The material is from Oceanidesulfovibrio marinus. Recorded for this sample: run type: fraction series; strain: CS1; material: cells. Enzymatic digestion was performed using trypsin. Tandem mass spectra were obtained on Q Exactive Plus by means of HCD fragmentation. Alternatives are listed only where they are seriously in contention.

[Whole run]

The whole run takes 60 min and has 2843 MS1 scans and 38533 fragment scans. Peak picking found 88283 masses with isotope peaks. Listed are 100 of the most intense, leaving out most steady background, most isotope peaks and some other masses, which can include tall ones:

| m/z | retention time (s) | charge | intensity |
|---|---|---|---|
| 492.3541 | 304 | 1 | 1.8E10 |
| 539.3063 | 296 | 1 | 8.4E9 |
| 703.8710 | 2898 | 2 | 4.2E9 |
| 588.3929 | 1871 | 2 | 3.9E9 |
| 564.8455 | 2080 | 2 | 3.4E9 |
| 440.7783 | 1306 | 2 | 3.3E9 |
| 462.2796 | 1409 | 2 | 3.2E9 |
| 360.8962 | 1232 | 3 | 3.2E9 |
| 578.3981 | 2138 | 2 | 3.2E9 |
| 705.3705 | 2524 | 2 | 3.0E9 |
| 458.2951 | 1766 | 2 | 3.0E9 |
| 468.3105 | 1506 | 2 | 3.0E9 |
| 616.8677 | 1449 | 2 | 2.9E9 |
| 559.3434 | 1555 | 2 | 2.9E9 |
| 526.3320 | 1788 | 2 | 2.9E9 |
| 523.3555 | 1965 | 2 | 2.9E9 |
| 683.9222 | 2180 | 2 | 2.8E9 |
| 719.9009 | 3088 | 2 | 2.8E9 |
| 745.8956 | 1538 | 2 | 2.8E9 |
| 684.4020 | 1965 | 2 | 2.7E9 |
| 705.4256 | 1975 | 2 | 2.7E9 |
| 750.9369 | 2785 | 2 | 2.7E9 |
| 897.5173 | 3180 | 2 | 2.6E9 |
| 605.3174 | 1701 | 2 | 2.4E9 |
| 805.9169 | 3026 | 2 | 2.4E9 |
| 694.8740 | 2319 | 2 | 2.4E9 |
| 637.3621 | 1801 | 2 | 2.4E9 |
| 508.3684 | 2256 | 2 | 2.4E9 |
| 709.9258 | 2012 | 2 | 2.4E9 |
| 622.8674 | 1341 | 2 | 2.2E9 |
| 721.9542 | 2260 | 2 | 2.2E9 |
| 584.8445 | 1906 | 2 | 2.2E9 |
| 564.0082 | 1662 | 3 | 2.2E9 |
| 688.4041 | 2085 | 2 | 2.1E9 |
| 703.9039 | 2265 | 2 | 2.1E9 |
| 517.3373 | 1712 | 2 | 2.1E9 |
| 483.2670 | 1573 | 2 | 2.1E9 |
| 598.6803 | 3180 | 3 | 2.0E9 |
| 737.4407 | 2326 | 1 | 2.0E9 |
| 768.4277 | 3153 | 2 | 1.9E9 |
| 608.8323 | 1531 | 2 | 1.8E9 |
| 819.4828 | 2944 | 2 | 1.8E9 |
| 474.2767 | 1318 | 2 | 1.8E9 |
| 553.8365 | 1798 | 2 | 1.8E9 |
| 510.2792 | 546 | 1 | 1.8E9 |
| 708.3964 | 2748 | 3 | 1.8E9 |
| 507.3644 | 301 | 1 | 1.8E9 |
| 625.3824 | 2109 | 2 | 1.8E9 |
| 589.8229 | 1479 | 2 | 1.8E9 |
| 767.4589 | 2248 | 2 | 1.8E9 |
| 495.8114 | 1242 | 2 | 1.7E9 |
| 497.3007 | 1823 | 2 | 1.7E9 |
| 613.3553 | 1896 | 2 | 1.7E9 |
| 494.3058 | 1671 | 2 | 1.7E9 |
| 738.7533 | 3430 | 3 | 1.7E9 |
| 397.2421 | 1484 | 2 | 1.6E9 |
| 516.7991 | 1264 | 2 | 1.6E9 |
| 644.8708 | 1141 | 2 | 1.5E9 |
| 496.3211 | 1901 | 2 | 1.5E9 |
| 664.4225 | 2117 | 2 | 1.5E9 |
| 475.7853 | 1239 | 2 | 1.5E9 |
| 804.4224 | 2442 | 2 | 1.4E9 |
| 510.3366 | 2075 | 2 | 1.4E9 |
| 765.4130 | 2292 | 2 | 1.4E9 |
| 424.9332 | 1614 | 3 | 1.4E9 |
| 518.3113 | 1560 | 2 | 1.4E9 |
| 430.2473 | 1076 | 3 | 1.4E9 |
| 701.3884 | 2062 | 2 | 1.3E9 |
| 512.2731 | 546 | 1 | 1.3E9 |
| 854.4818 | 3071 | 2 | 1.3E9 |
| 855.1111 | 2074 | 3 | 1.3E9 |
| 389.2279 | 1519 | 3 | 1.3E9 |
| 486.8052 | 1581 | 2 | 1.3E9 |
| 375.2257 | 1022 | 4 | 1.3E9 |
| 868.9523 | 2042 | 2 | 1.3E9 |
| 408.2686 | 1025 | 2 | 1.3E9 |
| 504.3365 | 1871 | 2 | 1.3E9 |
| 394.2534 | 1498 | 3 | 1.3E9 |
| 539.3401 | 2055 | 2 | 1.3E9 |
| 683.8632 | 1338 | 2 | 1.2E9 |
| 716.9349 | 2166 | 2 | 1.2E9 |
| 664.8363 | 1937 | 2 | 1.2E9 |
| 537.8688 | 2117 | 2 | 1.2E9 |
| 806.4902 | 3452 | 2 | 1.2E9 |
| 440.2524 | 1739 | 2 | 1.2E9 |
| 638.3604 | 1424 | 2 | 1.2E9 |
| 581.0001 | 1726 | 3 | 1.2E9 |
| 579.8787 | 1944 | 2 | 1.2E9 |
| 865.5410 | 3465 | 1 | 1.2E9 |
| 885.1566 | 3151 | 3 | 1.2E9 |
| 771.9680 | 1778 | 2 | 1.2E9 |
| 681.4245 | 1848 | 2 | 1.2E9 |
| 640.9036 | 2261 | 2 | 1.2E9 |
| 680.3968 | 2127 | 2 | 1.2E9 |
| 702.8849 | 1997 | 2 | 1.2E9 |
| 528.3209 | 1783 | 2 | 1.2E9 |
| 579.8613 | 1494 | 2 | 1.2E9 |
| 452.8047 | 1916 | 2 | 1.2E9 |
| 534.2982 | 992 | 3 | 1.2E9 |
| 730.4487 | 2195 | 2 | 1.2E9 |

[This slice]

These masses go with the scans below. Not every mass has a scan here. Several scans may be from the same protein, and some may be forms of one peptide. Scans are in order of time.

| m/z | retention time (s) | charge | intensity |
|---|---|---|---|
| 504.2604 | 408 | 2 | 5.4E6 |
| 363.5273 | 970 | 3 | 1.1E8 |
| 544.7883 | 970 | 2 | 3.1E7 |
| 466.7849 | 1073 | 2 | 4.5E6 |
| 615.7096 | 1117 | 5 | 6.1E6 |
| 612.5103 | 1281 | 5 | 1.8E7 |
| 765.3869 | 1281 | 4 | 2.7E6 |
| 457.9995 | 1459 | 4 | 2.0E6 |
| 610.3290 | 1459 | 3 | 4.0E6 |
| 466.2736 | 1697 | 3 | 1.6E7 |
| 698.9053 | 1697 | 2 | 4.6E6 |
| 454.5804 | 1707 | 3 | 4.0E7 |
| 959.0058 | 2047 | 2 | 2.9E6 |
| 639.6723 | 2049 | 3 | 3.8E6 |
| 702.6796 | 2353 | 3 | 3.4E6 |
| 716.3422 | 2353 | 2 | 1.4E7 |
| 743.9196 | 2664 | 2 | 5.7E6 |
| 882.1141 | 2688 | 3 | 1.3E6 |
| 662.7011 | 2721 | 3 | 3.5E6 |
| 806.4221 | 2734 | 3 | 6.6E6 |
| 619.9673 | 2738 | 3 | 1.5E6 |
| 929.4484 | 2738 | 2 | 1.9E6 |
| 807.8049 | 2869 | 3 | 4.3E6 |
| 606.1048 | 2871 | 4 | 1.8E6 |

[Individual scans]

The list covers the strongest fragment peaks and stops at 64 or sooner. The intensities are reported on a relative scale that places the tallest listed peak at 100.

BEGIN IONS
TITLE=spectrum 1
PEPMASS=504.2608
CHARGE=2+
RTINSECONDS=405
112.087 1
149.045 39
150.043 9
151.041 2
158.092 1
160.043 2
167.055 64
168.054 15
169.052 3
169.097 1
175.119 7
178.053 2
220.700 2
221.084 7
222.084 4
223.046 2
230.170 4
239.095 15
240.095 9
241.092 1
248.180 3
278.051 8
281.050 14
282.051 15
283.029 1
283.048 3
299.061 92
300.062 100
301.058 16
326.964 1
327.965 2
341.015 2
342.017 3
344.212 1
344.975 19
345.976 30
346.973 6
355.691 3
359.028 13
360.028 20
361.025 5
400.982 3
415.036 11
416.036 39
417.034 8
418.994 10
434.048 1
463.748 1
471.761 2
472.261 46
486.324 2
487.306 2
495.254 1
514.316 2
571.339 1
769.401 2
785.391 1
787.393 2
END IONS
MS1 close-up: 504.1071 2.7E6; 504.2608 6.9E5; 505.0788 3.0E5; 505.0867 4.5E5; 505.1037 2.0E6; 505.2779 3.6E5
Possible peptides:
  [+229.1629]-NAVGM[+15.9949]DR - 0.90
From: 5-methyltetrahydropteroyltriglutamate--homocysteine methyltransferase (metE, A0ABX6NJU3)
Peak labels: 112.087 [imm. R-NH3], 158.092 [y1-NH3], 175.119 [y1], 230.170 [tag ion], 239.095 [y4-NH3^2], 344.212 [b1], 472.261 [prec-CH4SO^2], 486.324 [a3], 495.254 [prec-H2O^2], 514.316 [b3], 571.339 [b4], 769.401 [b6-CH4SO]

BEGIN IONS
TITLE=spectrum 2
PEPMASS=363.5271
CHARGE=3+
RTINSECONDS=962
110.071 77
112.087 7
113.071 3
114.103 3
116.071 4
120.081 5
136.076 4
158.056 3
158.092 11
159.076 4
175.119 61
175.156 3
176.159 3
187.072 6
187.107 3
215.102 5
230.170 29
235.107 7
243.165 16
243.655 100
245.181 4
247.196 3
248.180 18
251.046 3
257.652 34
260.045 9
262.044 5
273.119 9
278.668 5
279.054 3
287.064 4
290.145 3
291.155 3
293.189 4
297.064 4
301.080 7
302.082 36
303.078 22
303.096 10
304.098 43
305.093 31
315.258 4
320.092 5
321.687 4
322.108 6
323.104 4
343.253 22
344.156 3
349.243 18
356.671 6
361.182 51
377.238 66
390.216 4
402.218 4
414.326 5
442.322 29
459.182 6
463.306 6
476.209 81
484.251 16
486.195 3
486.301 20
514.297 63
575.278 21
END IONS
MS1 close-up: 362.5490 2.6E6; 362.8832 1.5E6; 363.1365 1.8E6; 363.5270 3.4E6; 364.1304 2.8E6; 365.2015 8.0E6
Possible peptides:
  [+229.1629]-FHVDADR - 0.99
From: 5-methyltetrahydropteroyltriglutamate--homocysteine methyltransferase (metE, A0ABX6NJU3)
Peak labels: 110.071 [imm. H], 112.087 [imm. R-NH3], 120.081 [imm. F], 158.092 [y1-NH3], 159.076 [internal DA-CO], 175.119 [y1], 187.072 [internal DA], 187.107 [internal VD-CO], 215.102 [internal VD], 230.170 [tag ion], 257.652 [b2^2], 273.119 [y2-NH3], 290.145 [y2], 344.156 [y3-NH3], 349.243 [a1], 356.671 [y6^2], 361.182 [y3], 377.238 [b1], 459.182 [y4-NH3], 476.209 [y4], 486.301 [a2], 514.297 [b2], 575.278 [y5]

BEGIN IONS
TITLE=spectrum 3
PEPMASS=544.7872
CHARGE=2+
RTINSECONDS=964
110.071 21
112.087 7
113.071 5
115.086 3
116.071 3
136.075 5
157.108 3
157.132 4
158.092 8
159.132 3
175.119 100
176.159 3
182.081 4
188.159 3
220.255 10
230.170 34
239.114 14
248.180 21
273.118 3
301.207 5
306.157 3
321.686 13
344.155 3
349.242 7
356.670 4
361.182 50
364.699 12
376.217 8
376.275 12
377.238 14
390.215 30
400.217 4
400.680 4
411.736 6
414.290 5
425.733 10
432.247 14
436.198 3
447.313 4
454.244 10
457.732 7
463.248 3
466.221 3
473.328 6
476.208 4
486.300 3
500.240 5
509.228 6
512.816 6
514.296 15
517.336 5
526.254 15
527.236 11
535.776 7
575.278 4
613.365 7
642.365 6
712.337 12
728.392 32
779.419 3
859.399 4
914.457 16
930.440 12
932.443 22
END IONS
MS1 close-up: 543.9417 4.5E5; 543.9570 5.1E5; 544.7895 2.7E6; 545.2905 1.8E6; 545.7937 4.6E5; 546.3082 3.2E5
Same neutral mass as scan 2, in a different charge state and at about the same time. Recurring here: that scan's b1, b2, y1, y3, y4, y5 and y6^2.
Possible peptides:
  [+229.1629]-FHVDADR - 0.99
From: 5-methyltetrahydropteroyltriglutamate--homocysteine methyltransferase (metE, A0ABX6NJU3)
Peak labels: 110.071 [imm. H], 112.087 [imm. R-NH3], 157.108 [y1-H2O], 158.092 [y1-NH3], 175.119 [y1], 230.170 [tag ion], 273.118 [y2-NH3], 344.155 [y3-NH3], 349.242 [a1], 356.670 [y6^2], 361.182 [y3], 364.699 [b4^2], 377.238 [b1], 400.217 [b5^2], 457.732 [b6^2], 476.208 [y4], 486.300 [a2], 514.296 [b2], 535.776 [prec-H2O^2], 575.278 [y5], 613.365 [b3], 712.337 [y6], 728.392 [b4], 914.457 [b6]

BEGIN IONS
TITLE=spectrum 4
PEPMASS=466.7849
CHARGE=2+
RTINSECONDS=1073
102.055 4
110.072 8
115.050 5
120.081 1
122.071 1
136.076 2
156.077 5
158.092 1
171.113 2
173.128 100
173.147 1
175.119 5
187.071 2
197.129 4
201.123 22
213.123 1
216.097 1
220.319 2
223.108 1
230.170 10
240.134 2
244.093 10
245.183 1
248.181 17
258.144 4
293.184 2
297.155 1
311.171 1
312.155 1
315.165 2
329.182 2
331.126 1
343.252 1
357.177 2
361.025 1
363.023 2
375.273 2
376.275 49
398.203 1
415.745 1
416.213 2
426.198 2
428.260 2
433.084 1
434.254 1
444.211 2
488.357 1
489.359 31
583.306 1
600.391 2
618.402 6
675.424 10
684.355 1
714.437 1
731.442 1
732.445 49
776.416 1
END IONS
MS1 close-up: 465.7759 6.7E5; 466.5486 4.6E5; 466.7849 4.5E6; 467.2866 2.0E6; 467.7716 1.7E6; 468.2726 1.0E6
Possible peptides:
  SLGGEIK[+229.1629] - 0.98
From: Multidrug transporter (DQK91_16395, A0A6P1ZCX5)
Peak labels: 102.055 [imm. E], 115.050 [internal GG], 171.113 [internal LG], 173.128 [a2], 187.071 [internal GE], 201.123 [b2], 230.170 [tag ion], 240.134 [b3-H2O], 244.093 [internal GGE], 258.144 [b3], 297.155 [b4-H2O], 315.165 [b4], 357.177 [internal LGGE], 376.275 [y1], 416.213 [a5], 426.198 [b5-H2O], 444.211 [b5], 489.359 [y2], 600.391 [y3-H2O], 618.402 [y3], 675.424 [y4], 714.437 [y5-H2O], 732.445 [y5]

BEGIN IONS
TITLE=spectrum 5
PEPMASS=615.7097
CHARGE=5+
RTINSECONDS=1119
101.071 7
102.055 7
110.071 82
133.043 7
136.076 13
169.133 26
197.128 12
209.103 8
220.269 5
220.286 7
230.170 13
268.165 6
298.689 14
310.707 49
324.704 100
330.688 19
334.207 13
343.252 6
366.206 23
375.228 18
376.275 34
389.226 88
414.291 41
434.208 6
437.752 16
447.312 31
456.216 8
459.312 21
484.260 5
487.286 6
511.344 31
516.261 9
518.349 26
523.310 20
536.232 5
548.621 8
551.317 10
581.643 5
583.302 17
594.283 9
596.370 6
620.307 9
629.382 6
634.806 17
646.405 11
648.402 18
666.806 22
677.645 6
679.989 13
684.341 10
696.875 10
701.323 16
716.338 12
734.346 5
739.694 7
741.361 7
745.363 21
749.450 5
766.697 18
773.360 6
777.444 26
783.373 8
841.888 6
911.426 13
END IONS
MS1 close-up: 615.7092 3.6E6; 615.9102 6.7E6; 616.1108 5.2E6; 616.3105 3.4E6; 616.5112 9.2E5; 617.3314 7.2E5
Possible peptides:
  [+229.1629]-LAPHEPVAGYQHNVGEDNADAHM[+15.9949]K[+229.1629] - 0.99
From: YjbQ family protein (DQK91_00015, A0A6P1ZP61)
Peak labels: 101.071 [imm. Q], 102.055 [imm. E], 110.071 [imm. H], 136.076 [imm. Y], 169.133 [internal PV-CO], 197.128 [internal PV], 209.103 [internal AH], 230.170 [tag ion], 268.165 [internal PVA], 298.689 [y3-CH4SO^2], 324.704 [b4^2], 330.688 [y3^2], 334.207 [y4-CH4SO^2], 343.252 [b1], 366.206 [y4^2], 376.275 [y1], 389.226 [b5^2], 414.291 [b2], 437.752 [b6^2], 459.312 [y2-CH4SO], 484.260 [y7-CH4SO^2], 487.286 [b7^2], 511.344 [b3], 516.261 [y7^2], 523.310 [y2], 548.621 [b13^3], 551.317 [b9^2], 581.643 [b14^3], 596.370 [y3-CH4SO], 634.806 [y10-CH4SO^2], 648.402 [b4], 666.806 [y10^2], 677.645 [y16^3], 684.341 [y11-CH4SO^2], 696.875 [b11^2], 701.323 [y17^3], 716.338 [y11^2], 734.346 [y18^3], 741.361 [y12-CH4SO^2], 749.450 [a5], 766.697 [y19^3], 773.360 [y12^2], 777.444 [b5], 841.888 [y13^2], 911.426 [y23^3]

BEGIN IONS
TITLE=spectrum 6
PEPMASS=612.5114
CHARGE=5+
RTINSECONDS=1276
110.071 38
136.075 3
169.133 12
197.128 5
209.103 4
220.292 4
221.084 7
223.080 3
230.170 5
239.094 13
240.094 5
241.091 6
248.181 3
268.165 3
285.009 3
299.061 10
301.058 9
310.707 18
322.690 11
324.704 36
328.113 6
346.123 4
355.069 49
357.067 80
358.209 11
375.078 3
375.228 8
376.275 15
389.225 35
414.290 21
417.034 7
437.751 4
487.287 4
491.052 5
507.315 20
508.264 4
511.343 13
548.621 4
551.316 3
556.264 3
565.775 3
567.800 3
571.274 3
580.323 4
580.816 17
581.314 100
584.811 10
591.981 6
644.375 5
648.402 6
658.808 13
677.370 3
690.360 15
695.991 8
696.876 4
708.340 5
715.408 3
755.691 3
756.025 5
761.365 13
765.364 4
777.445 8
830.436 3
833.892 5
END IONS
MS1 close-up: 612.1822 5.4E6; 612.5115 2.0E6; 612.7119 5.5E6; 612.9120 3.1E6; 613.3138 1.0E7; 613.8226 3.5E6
Relative to scan 5, this peptide measures about 15.99 Da lighter. The peaks in common include scan 5's b5, b5^2, b6^2, b7^2, b9^2, b11^2, b13^3 and y1. Moved by the same mass, divided by the ion's charge: that scan's y2 to 507.315, y3^2 to 322.690, y4^2 to 358.209, y7^2 to 508.264, y10^2 to 658.808.
Possible peptides:
  [+229.1629]-LAPHEPVAGYQHNVGEDNADAHMK[+229.1629] - 0.99
From: YjbQ family protein (DQK91_00015, A0A6P1ZP61)
Peak labels: 110.071 [imm. H], 136.075 [imm. Y], 169.133 [internal PV-CO], 197.128 [internal PV], 209.103 [internal AH], 230.170 [tag ion], 268.165 [internal PVA], 322.690 [y3^2], 324.704 [b4^2], 358.209 [y4^2], 376.275 [y1], 389.225 [b5^2], 414.290 [b2], 437.751 [b6^2], 487.287 [b7^2], 507.315 [y2], 508.264 [y7^2], 511.343 [b3], 548.621 [b13^3], 551.316 [b9^2], 556.264 [y13^3], 565.775 [y8^2], 644.375 [y3], 648.402 [b4], 658.808 [y10^2], 695.991 [y17^3], 696.876 [b11^2], 708.340 [y11^2], 715.408 [y4], 761.365 [y19^3], 765.364 [y12^2], 777.445 [b5], 830.436 [y5], 833.892 [y13^2]

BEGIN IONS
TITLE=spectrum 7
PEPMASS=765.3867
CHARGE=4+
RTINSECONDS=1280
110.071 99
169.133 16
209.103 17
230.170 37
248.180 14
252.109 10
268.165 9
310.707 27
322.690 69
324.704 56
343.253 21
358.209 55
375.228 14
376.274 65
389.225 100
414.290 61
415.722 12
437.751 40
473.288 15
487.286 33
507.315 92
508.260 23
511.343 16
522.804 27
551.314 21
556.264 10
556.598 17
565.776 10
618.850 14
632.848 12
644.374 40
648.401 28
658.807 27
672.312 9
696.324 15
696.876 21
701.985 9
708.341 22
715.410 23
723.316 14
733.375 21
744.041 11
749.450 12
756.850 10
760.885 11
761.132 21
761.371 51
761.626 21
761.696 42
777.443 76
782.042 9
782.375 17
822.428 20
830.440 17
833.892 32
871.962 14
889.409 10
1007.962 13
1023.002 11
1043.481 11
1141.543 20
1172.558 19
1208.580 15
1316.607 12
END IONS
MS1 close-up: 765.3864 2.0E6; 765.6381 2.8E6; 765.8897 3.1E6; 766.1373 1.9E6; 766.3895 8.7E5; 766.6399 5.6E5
Same neutral mass as scan 6, in a different charge state and at about the same time. The peaks in common include that scan's y5, y7^2, y8^2, y10^2, y11^2, y13^2, y13^3 and y19^3.
Possible peptides:
  [+229.1629]-LAPHEPVAGYQHNVGEDNADAHMK[+229.1629] - 0.99
From: YjbQ family protein (DQK91_00015, A0A6P1ZP61)
Peak labels: 110.071 [imm. H], 209.103 [internal AH], 230.170 [tag ion], 252.109 [internal HN], 268.165 [internal PVA], 322.690 [y3^2], 324.704 [b4^2], 343.253 [b1], 358.209 [y4^2], 376.274 [y1], 389.225 [b5^2], 414.290 [b2], 415.722 [y5^2], 437.751 [b6^2], 487.286 [b7^2], 507.315 [y2], 508.260 [y7^2], 511.343 [b3], 522.804 [b8^2], 551.314 [b9^2], 556.264 [y13^3], 556.598 [y13^3+i], 565.776 [y8^2], 632.848 [b10^2], 644.374 [y3], 648.401 [b4], 658.807 [y10^2], 672.312 [y16^3], 696.876 [b11^2], 708.341 [y11^2], 715.410 [y4], 749.450 [a5], 756.850 [y12-NH3^2], 760.885 [prec-H2O^4], 761.132 [prec-NH3^4], 761.371 [y19^3], 777.443 [b5], 782.042 [b20^3], 782.375 [b20^3+i], 822.428 [b13^2], 830.440 [y5], 833.892 [y13^2], 871.962 [b14^2], 889.409 [y14-NH3^2], 1007.962 [y16^2], 1043.481 [y17^2], 1141.543 [y19^2], 1172.558 [b20^2], 1316.607 [y10]

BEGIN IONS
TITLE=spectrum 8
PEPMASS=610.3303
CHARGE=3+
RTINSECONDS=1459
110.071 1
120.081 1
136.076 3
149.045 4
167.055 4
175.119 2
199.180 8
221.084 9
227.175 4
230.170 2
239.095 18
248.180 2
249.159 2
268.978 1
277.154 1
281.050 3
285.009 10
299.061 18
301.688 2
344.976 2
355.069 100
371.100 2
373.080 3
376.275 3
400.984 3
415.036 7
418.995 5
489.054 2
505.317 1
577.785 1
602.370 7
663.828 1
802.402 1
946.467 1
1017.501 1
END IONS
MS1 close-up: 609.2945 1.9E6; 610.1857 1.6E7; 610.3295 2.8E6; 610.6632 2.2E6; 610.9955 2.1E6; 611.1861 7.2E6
Possible peptides:
  ILYIATHANDDPEK[+229.1629] - 0.90
From: Multidrug transporter (DQK91_16395, A0A6P1ZCX5)
Peak labels: 110.071 [imm. H], 136.076 [imm. Y], 199.180 [a2], 227.175 [b2], 230.170 [tag ion], 301.688 [y3^2], 376.275 [y1], 505.317 [y2], 577.785 [y8^2], 602.370 [y3], 663.828 [y10^2], 946.467 [y6], 1017.501 [y7]

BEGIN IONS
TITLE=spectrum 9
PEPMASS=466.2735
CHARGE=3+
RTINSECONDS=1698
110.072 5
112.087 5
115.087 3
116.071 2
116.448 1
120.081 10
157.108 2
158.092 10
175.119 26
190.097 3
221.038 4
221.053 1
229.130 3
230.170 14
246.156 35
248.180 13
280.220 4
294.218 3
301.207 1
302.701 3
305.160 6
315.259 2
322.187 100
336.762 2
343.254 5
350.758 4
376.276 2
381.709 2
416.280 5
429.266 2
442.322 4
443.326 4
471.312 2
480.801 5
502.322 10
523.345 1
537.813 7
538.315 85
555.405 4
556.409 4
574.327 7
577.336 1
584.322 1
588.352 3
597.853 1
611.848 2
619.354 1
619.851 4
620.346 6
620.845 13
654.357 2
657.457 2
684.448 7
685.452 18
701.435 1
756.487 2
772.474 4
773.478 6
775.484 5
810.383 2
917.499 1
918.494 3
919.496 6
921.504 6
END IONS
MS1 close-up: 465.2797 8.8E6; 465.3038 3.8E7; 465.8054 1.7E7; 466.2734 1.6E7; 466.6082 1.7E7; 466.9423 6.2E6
Possible peptides:
  [+229.1629]-K[+229.1629]LMEDFR - 0.99
From: Multidrug transporter (DQK91_16395, A0A6P1ZCX5)
Peak labels: 112.087 [imm. R-NH3], 120.081 [imm. F], 157.108 [y1-H2O], 158.092 [y1-NH3], 175.119 [y1], 230.170 [tag ion], 294.218 [b1^2], 305.160 [y2-NH3], 322.187 [y2], 350.758 [b2^2], 416.280 [b3^2], 480.801 [b4^2], 538.315 [b5^2], 611.848 [b6^2], 810.383 [y6]

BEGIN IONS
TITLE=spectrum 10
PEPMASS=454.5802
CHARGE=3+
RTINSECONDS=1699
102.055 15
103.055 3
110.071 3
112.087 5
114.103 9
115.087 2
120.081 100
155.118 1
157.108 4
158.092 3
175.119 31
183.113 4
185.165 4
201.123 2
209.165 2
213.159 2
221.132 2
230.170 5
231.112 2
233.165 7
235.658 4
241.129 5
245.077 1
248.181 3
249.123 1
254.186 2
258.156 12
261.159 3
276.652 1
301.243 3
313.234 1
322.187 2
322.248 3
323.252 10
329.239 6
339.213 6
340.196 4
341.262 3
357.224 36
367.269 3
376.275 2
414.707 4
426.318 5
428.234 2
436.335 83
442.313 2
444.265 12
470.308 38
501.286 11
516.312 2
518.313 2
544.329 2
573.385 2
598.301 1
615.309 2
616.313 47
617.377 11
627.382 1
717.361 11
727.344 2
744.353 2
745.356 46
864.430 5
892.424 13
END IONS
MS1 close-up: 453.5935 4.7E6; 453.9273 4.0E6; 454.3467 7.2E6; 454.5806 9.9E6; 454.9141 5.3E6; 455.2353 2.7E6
Possible peptides: unassigned

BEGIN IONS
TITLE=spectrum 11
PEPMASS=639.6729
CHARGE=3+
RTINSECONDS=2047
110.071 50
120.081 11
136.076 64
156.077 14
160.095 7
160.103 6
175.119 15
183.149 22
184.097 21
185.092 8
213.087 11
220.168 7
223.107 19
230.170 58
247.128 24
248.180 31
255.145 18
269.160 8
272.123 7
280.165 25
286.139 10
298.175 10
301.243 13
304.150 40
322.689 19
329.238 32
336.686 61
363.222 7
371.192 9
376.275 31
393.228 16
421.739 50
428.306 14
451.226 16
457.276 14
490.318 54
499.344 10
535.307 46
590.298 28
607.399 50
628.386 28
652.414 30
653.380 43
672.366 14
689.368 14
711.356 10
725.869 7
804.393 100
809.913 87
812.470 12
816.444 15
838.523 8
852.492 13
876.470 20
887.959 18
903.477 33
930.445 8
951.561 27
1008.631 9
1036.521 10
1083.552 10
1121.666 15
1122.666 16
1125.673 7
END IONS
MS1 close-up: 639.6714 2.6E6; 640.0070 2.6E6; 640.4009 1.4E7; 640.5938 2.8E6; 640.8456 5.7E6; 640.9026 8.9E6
Possible peptides:
  [+229.1629]-STGDVDPISYYNK[+229.1629] - 0.99
From: Uncharacterized protein (E8L03_11405, A0ABX6NH02)
Peak labels: 136.076 [imm. Y], 230.170 [tag ion], 272.123 [internal GDV], 280.165 [internal PIS-H2O], 298.175 [internal PIS], 376.275 [y1], 490.318 [y2], 590.298 [b4], 653.380 [y3], 689.368 [b5], 804.393 [b6], 816.444 [y4], 903.477 [y5], 1083.552 [b9-H2O]
Likely co-fragmented peptide: [+229.1629]-VVAEPLVAPR, charge 2, m/z 640.40; its peaks: 175.119 [y1], 428.306 [b2], 499.344 [b3], 628.386 [b4], 652.414 [y6], 838.523 [b6], 852.492 [y8], 951.561 [y9], 1008.631 [b8]

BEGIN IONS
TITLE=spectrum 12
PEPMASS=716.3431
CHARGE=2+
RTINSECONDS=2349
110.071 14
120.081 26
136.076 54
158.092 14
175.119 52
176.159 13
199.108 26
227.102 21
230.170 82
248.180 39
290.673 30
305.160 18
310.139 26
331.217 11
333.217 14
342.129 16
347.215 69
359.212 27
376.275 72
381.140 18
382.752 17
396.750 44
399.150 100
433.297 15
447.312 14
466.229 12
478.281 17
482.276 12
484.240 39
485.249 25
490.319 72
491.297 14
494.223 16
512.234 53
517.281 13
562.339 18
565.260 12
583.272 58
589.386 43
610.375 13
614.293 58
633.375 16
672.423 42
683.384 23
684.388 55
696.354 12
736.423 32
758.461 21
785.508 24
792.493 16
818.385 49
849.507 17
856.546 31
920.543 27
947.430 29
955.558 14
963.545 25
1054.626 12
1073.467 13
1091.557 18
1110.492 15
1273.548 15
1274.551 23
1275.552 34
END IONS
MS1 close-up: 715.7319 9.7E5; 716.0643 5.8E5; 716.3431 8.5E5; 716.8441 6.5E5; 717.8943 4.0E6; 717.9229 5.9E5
Possible peptides:
  [+229.1629]-ESAWDEYFR - 0.99
From: 5-methyltetrahydropteroyltriglutamate--homocysteine methyltransferase (metE, A0ABX6NJU3)
Peak labels: 120.081 [imm. F], 136.076 [imm. Y], 158.092 [y1-NH3], 175.119 [y1], 230.170 [tag ion], 305.160 [y2-NH3], 331.217 [a1], 359.212 [b1], 485.249 [y3], 517.281 [b3], 614.293 [y4], 818.385 [b5], 947.430 [b6], 1073.467 [y8], 1110.492 [b7]
Likely co-fragmented peptide: [+229.1629]-VHNLVYVPTMEAADK[+229.1629], charge 3, m/z 715.73; its peaks: 376.275 [y1], 562.339 [y3], 633.375 [y4], 792.493 [b5], 955.558 [b6], 1054.626 [b7], 1091.557 [y8]

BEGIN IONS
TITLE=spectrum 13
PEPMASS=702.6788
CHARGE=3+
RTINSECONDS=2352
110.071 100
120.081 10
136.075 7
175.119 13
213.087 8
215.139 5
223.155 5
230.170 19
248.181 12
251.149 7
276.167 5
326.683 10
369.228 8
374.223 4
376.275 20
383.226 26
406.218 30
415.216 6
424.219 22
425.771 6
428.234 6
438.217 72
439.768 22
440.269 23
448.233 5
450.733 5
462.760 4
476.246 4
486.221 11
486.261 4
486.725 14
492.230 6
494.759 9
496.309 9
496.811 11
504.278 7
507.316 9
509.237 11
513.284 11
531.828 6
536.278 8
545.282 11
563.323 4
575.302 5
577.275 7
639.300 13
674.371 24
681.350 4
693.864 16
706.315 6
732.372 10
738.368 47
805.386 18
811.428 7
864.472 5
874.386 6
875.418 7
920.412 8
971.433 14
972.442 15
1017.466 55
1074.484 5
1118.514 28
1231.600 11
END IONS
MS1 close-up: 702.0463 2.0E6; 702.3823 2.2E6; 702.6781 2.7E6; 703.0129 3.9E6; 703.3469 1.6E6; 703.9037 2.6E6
Possible peptides:
  [+229.1629]-M[+15.9949]DFVHITPDVEEC[+57.0215]LR - 0.99
From: YjbQ family protein (DQK91_00015, A0A6P1ZP61)
Peak labels: 110.071 [imm. H], 120.081 [imm. F], 175.119 [y1], 213.087 [internal PD], 215.139 [internal IT], 223.155 [internal HI-CO], 230.170 [tag ion], 251.149 [internal HI], 428.234 [b2-CH4SO], 438.217 [b5^2], 448.233 [y3], 492.230 [b2], 494.759 [b6^2], 509.237 [y8^2], 536.278 [b7-H2O^2], 545.282 [b7^2], 575.302 [b3-CH4SO], 577.275 [y4], 639.300 [b3], 674.371 [b4-CH4SO], 706.315 [y5], 738.368 [b4], 805.386 [y6], 811.428 [b5-CH4SO], 920.412 [y7], 1017.466 [y8], 1118.514 [y9], 1231.600 [y10]

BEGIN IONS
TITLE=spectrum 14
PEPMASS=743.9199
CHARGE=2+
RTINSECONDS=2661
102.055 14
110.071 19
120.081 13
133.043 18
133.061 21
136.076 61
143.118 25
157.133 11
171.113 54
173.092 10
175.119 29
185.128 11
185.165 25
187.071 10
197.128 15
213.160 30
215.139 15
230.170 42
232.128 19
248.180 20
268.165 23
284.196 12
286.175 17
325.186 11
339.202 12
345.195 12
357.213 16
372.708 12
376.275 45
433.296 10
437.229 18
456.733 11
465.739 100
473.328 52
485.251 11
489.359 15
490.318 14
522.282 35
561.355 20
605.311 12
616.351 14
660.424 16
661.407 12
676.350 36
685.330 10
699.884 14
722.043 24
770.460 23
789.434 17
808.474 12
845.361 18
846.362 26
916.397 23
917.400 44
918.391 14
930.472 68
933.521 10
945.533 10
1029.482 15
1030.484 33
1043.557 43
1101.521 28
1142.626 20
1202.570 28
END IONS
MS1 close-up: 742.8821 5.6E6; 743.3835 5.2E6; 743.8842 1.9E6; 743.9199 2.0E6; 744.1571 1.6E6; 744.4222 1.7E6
Possible peptides:
  [+229.1629]-ESGIQEGLVLVN - 0.90
From: YjbQ family protein (DQK91_00015, A0A6P1ZP61)
Peak labels: 102.055 [imm. E], 133.061 [y1], 230.170 [tag ion], 232.128 [y2], 485.251 [b3-H2O], 616.351 [b4], 930.472 [b7], 1043.557 [b8], 1142.626 [b9]

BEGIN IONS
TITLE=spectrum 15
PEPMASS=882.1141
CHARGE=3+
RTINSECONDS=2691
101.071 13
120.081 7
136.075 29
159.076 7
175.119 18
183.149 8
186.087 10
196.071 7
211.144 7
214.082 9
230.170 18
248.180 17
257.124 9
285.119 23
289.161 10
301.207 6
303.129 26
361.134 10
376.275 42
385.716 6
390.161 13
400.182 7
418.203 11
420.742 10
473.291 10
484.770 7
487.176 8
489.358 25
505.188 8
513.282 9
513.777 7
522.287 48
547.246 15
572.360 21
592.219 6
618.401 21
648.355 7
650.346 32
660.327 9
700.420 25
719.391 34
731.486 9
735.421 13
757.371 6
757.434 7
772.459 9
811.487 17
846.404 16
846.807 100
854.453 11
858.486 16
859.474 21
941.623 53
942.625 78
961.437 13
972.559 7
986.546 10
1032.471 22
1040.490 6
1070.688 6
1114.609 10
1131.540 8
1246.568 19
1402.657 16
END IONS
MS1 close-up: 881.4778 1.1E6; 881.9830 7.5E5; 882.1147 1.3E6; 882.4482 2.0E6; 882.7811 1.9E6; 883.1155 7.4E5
Possible peptides:
  [+229.1629]-AATVQGTQGAQGVDVADWLEENR - 0.99
From: 5-methyltetrahydropteroyltriglutamate--homocysteine methyltransferase (metE, A0ABX6NJU3)
Peak labels: 101.071 [imm. Q], 175.119 [y1], 230.170 [tag ion], 257.124 [internal QGA], 289.161 [y2], 301.207 [b1], 400.182 [internal QGVD], 418.203 [y3], 473.291 [b3], 547.246 [y4], 572.360 [b4], 660.327 [y5], 700.420 [b5], 757.434 [b6], 846.404 [y6], 858.486 [b7], 961.437 [y7], 986.546 [b8], 1032.471 [y8], 1114.609 [b10], 1131.540 [y9], 1246.568 [y10], 1402.657 [y12]

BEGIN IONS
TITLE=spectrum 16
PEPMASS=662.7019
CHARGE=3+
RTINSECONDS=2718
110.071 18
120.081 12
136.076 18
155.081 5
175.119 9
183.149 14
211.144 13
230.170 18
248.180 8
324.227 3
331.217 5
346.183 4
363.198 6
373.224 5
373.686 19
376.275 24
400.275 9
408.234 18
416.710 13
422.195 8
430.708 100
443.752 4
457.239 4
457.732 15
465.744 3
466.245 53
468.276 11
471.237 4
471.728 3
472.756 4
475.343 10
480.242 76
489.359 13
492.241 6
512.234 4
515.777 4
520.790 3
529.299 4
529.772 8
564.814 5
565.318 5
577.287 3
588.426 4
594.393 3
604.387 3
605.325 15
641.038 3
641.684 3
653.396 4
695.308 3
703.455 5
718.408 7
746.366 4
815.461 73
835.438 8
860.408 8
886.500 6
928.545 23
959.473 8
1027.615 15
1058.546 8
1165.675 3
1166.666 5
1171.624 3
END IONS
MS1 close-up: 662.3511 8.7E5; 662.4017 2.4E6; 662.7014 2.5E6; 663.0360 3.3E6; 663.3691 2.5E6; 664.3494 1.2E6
Possible peptides:
  [+229.1629]-THYDNVVLPLLESTR - 0.99
From: Tetratricopeptide repeat protein (DQK91_19970, A0A6P1ZDE5)
Peak labels: 110.071 [imm. H], 136.076 [imm. Y], 175.119 [y1], 183.149 [internal LP-CO], 211.144 [internal LP], 230.170 [tag ion], 324.227 [internal LPL], 331.217 [b1], 363.198 [y3], 373.686 [b4^2], 408.234 [y7^2], 422.195 [b5-NH3^2], 430.708 [b5^2], 468.276 [b2], 471.237 [b6-H2O^2], 471.728 [b6-NH3^2], 480.242 [b6^2], 492.241 [y4], 529.772 [b7^2], 605.325 [y5], 718.408 [y6], 746.366 [b4], 815.461 [y7], 860.408 [b5], 928.545 [y8], 959.473 [b6], 1027.615 [y9], 1058.546 [b7], 1171.624 [b8]

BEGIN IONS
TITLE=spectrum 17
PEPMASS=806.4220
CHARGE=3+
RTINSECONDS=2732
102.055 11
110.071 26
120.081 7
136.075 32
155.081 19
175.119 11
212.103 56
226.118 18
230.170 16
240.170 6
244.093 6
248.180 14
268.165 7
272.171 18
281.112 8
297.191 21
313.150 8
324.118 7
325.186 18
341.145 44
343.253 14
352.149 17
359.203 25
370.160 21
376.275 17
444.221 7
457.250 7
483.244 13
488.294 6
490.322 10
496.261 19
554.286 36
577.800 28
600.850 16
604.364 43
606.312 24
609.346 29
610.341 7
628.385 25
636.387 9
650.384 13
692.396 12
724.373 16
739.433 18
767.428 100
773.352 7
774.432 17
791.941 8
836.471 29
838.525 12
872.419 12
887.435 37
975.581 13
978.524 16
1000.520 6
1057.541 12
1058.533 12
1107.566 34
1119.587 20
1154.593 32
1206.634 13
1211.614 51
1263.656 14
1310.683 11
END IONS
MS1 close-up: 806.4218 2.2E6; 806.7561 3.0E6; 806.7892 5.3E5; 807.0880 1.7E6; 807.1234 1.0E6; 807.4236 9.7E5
Possible peptides:
  [+229.1629]-LFNYPNEVGPGIYDIHSPR - 0.99
From: 5-methyltetrahydropteroyltriglutamate--homocysteine methyltransferase (metE, A0ABX6NJU3)
Peak labels: 102.055 [imm. E], 110.071 [imm. H], 120.081 [imm. F], 136.075 [imm. Y], 155.081 [internal GP], 175.119 [y1], 212.103 [internal PN], 230.170 [tag ion], 244.093 [internal NE], 268.165 [internal PGI], 272.171 [y2], 325.186 [internal GPGI], 341.145 [internal PNE], 343.253 [b1], 359.203 [y3], 444.221 [y7^2], 490.322 [b2], 496.261 [y4], 577.800 [y10^2], 604.364 [b3], 606.312 [y11^2], 609.346 [y5], 724.373 [y6], 739.433 [a4], 767.428 [b4], 887.435 [y7], 978.524 [b6], 1000.520 [y8], 1057.541 [y9], 1107.566 [b7], 1154.593 [y10], 1206.634 [b8], 1211.614 [y11], 1263.656 [b9], 1310.683 [y12]

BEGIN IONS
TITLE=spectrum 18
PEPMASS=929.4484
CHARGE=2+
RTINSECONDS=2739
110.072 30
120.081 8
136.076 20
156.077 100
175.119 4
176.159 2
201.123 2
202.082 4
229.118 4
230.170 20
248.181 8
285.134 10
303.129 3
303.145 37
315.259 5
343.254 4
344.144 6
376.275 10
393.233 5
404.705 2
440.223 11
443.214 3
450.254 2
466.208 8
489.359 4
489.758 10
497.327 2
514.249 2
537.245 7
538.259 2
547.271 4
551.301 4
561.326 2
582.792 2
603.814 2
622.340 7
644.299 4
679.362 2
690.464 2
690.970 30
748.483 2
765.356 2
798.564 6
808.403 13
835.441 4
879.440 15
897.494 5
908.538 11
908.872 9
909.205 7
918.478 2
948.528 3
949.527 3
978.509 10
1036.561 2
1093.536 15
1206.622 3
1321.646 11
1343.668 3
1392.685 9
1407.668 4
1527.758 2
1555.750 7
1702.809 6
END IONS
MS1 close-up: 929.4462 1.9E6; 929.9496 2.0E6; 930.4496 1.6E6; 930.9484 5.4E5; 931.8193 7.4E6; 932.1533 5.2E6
Possible peptides:
  [+229.1629]-YGTAGEAVDLDAYFH - 0.99
From: 5-methyltetrahydropteroyltriglutamate--homocysteine methyltransferase (metE, A0ABX6NJU3)
Peak labels: 110.072 [imm. H], 120.081 [imm. F], 136.076 [imm. Y], 156.077 [y1], 201.123 [internal DL-CO], 229.118 [internal DL], 230.170 [tag ion], 285.134 [y2-H2O], 303.145 [y2], 344.144 [internal DLD], 393.233 [b1], 443.214 [internal VDLD], 450.254 [b2], 466.208 [y3], 537.245 [y4], 551.301 [b3], 622.340 [b4], 679.362 [b5], 765.356 [y6], 808.403 [b6], 879.440 [b7], 978.509 [b8], 1093.536 [b9], 1206.622 [b10], 1321.646 [b11], 1392.685 [b12], 1527.758 [a13], 1555.750 [b13], 1702.809 [b14]

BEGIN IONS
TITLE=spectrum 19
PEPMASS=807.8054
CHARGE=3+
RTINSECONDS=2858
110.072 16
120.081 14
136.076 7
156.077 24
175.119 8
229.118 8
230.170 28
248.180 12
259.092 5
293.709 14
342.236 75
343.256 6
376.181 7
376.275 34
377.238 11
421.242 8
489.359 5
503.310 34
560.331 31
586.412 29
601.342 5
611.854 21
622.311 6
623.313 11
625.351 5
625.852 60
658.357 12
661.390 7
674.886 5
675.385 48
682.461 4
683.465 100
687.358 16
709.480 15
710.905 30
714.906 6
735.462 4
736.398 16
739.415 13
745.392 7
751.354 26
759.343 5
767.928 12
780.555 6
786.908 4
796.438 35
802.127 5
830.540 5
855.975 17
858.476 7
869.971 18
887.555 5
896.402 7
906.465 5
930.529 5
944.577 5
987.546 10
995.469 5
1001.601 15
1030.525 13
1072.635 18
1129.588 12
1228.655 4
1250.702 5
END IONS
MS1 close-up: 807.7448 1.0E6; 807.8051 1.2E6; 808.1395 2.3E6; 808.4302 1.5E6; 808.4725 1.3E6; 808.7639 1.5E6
Possible peptides:
  [+229.1629]-K[+229.1629]GFVDNMVAGGGFPPIK[+229.1629] - 0.99
From: Multidrug transporter (DQK91_16395, A0A6P1ZCX5)
Peak labels: 120.081 [imm. F], 230.170 [tag ion], 293.709 [y3^2], 342.236 [y4^2], 376.275 [y1], 489.359 [y2], 503.310 [b5^2], 560.331 [b6^2], 586.412 [y3], 625.852 [b7^2], 675.385 [b8^2], 683.465 [y4], 710.905 [b9^2], 739.415 [b10^2], 767.928 [b11^2], 796.438 [b12^2], 802.127 [prec-NH3^3], 830.540 [y5], 869.971 [b13^2], 887.555 [y6], 944.577 [y7], 1001.601 [y8], 1072.635 [y9], 1250.702 [b7]

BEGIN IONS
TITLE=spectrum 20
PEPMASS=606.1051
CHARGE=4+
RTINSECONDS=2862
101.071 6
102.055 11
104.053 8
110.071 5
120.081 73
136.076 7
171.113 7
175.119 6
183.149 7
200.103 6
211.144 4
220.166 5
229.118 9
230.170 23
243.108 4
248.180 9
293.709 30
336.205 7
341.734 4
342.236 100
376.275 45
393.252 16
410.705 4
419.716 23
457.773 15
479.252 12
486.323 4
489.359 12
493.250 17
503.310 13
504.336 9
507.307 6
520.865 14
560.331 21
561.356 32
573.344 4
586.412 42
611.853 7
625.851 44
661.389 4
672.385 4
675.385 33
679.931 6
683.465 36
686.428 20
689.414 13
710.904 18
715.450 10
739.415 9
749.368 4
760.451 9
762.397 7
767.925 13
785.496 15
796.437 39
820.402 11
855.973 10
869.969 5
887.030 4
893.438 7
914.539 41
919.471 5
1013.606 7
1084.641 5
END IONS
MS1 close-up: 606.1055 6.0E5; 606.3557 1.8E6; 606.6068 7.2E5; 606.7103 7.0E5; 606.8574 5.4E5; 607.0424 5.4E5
Same neutral mass as scan 19, at another charge and at about the same time. Shared peaks include scan 19's b12^2, b13^2, y1, y2, y3, y3^2, y4 and y4^2.
Possible peptides:
  [+229.1629]-K[+229.1629]GFVDNMVAGGGFPPIK[+229.1629] - 0.99
From: Multidrug transporter (DQK91_16395, A0A6P1ZCX5)
Peak labels: 104.053 [imm. M], 120.081 [imm. F], 171.113 [internal VA], 183.149 [internal PI-CO], 211.144 [internal PI], 230.170 [tag ion], 243.108 [internal AGGG], 293.709 [y3^2], 342.236 [y4^2], 376.275 [y1], 489.359 [y2], 503.310 [b5^2], 560.331 [b6^2], 586.412 [y3], 625.851 [b7^2], 675.385 [b8^2], 683.465 [y4], 710.904 [b9^2], 739.415 [b10^2], 767.925 [b11^2], 796.437 [b12^2], 869.969 [b13^2]

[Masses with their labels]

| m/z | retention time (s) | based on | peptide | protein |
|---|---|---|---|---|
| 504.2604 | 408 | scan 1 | [+229.1629]-NAVGM[+15.9949]DR | metE |
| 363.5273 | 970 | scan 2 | [+229.1629]-FHVDADR | metE |
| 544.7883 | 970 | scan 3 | [+229.1629]-FHVDADR | metE |
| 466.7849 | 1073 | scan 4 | SLGGEIK[+229.1629] | Multidrug transporter (A0A6P1ZCX5) |
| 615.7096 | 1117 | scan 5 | [+229.1629]-LAPHEPVAGYQHNVGEDNADAHM[+15.9949]K[+229.1629] | YjbQ family protein (A0A6P1ZP61) |
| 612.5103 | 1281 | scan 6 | [+229.1629]-LAPHEPVAGYQHNVGEDNADAHMK[+229.1629] | YjbQ family protein (A0A6P1ZP61) |
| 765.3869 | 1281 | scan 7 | [+229.1629]-LAPHEPVAGYQHNVGEDNADAHMK[+229.1629] | YjbQ family protein (A0A6P1ZP61) |
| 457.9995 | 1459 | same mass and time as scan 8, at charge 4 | ILYIATHANDDPEK[+229.1629] | Multidrug transporter (A0A6P1ZCX5) |
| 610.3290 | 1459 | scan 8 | ILYIATHANDDPEK[+229.1629] | Multidrug transporter (A0A6P1ZCX5) |
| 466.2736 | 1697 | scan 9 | [+229.1629]-K[+229.1629]LMEDFR | Multidrug transporter (A0A6P1ZCX5) |
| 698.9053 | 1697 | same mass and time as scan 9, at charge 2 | [+229.1629]-K[+229.1629]LMEDFR | Multidrug transporter (A0A6P1ZCX5) |
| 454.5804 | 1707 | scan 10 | unassigned | - |
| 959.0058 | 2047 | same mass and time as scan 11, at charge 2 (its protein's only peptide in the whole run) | [+229.1629]-STGDVDPISYYNK[+229.1629] | Uncharacterized protein (A0ABX6NH02) (rests on one peptide) |
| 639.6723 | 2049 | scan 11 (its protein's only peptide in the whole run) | [+229.1629]-STGDVDPISYYNK[+229.1629] | Uncharacterized protein (A0ABX6NH02) (rests on one peptide) |
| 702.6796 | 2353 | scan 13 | [+229.1629]-M[+15.9949]DFVHITPDVEEC[+57.0215]LR | YjbQ family protein (A0A6P1ZP61) |
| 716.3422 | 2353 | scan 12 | [+229.1629]-ESAWDEYFR | metE |
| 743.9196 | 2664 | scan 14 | [+229.1629]-ESGIQEGLVLVN | YjbQ family protein (A0A6P1ZP61) |
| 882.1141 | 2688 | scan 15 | [+229.1629]-AATVQGTQGAQGVDVADWLEENR | metE |
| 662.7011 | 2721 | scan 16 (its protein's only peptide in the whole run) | [+229.1629]-THYDNVVLPLLESTR | Tetratricopeptide repeat protein (A0A6P1ZDE5) (rests on one peptide) |
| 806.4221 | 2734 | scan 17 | [+229.1629]-LFNYPNEVGPGIYDIHSPR | metE |
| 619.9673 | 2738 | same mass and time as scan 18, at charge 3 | [+229.1629]-YGTAGEAVDLDAYFH | metE |
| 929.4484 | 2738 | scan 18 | [+229.1629]-YGTAGEAVDLDAYFH | metE |
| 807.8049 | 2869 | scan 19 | [+229.1629]-K[+229.1629]GFVDNMVAGGGFPPIK[+229.1629] | Multidrug transporter (A0A6P1ZCX5) |
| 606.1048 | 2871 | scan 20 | [+229.1629]-K[+229.1629]GFVDNMVAGGGFPPIK[+229.1629] | Multidrug transporter (A0A6P1ZCX5) |

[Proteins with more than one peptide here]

- Scans 1, 2, 3, 12, 15, 17 and 18: 6 peptides of 5-methyltetrahydropteroyltriglutamate--homocysteine methyltransferase (metE, A0ABX6NJU3). These scans cover residues 82-96, 130-136, 309-315, 359-381, 617-625 and 685-703 of its 762 residues.
- Scans 4, 8, 9, 19 and 20: 4 peptides of Multidrug transporter (DQK91_16395, A0A6P1ZCX5). These scans cover residues 8-21 and 53-83 of its 124 residues.
- Scans 5, 6, 7, 13 and 14: 3 peptides of YjbQ family protein (DQK91_00015, A0A6P1ZP61). These scans cover residues 16-42 and 70-93 of its 138 residues.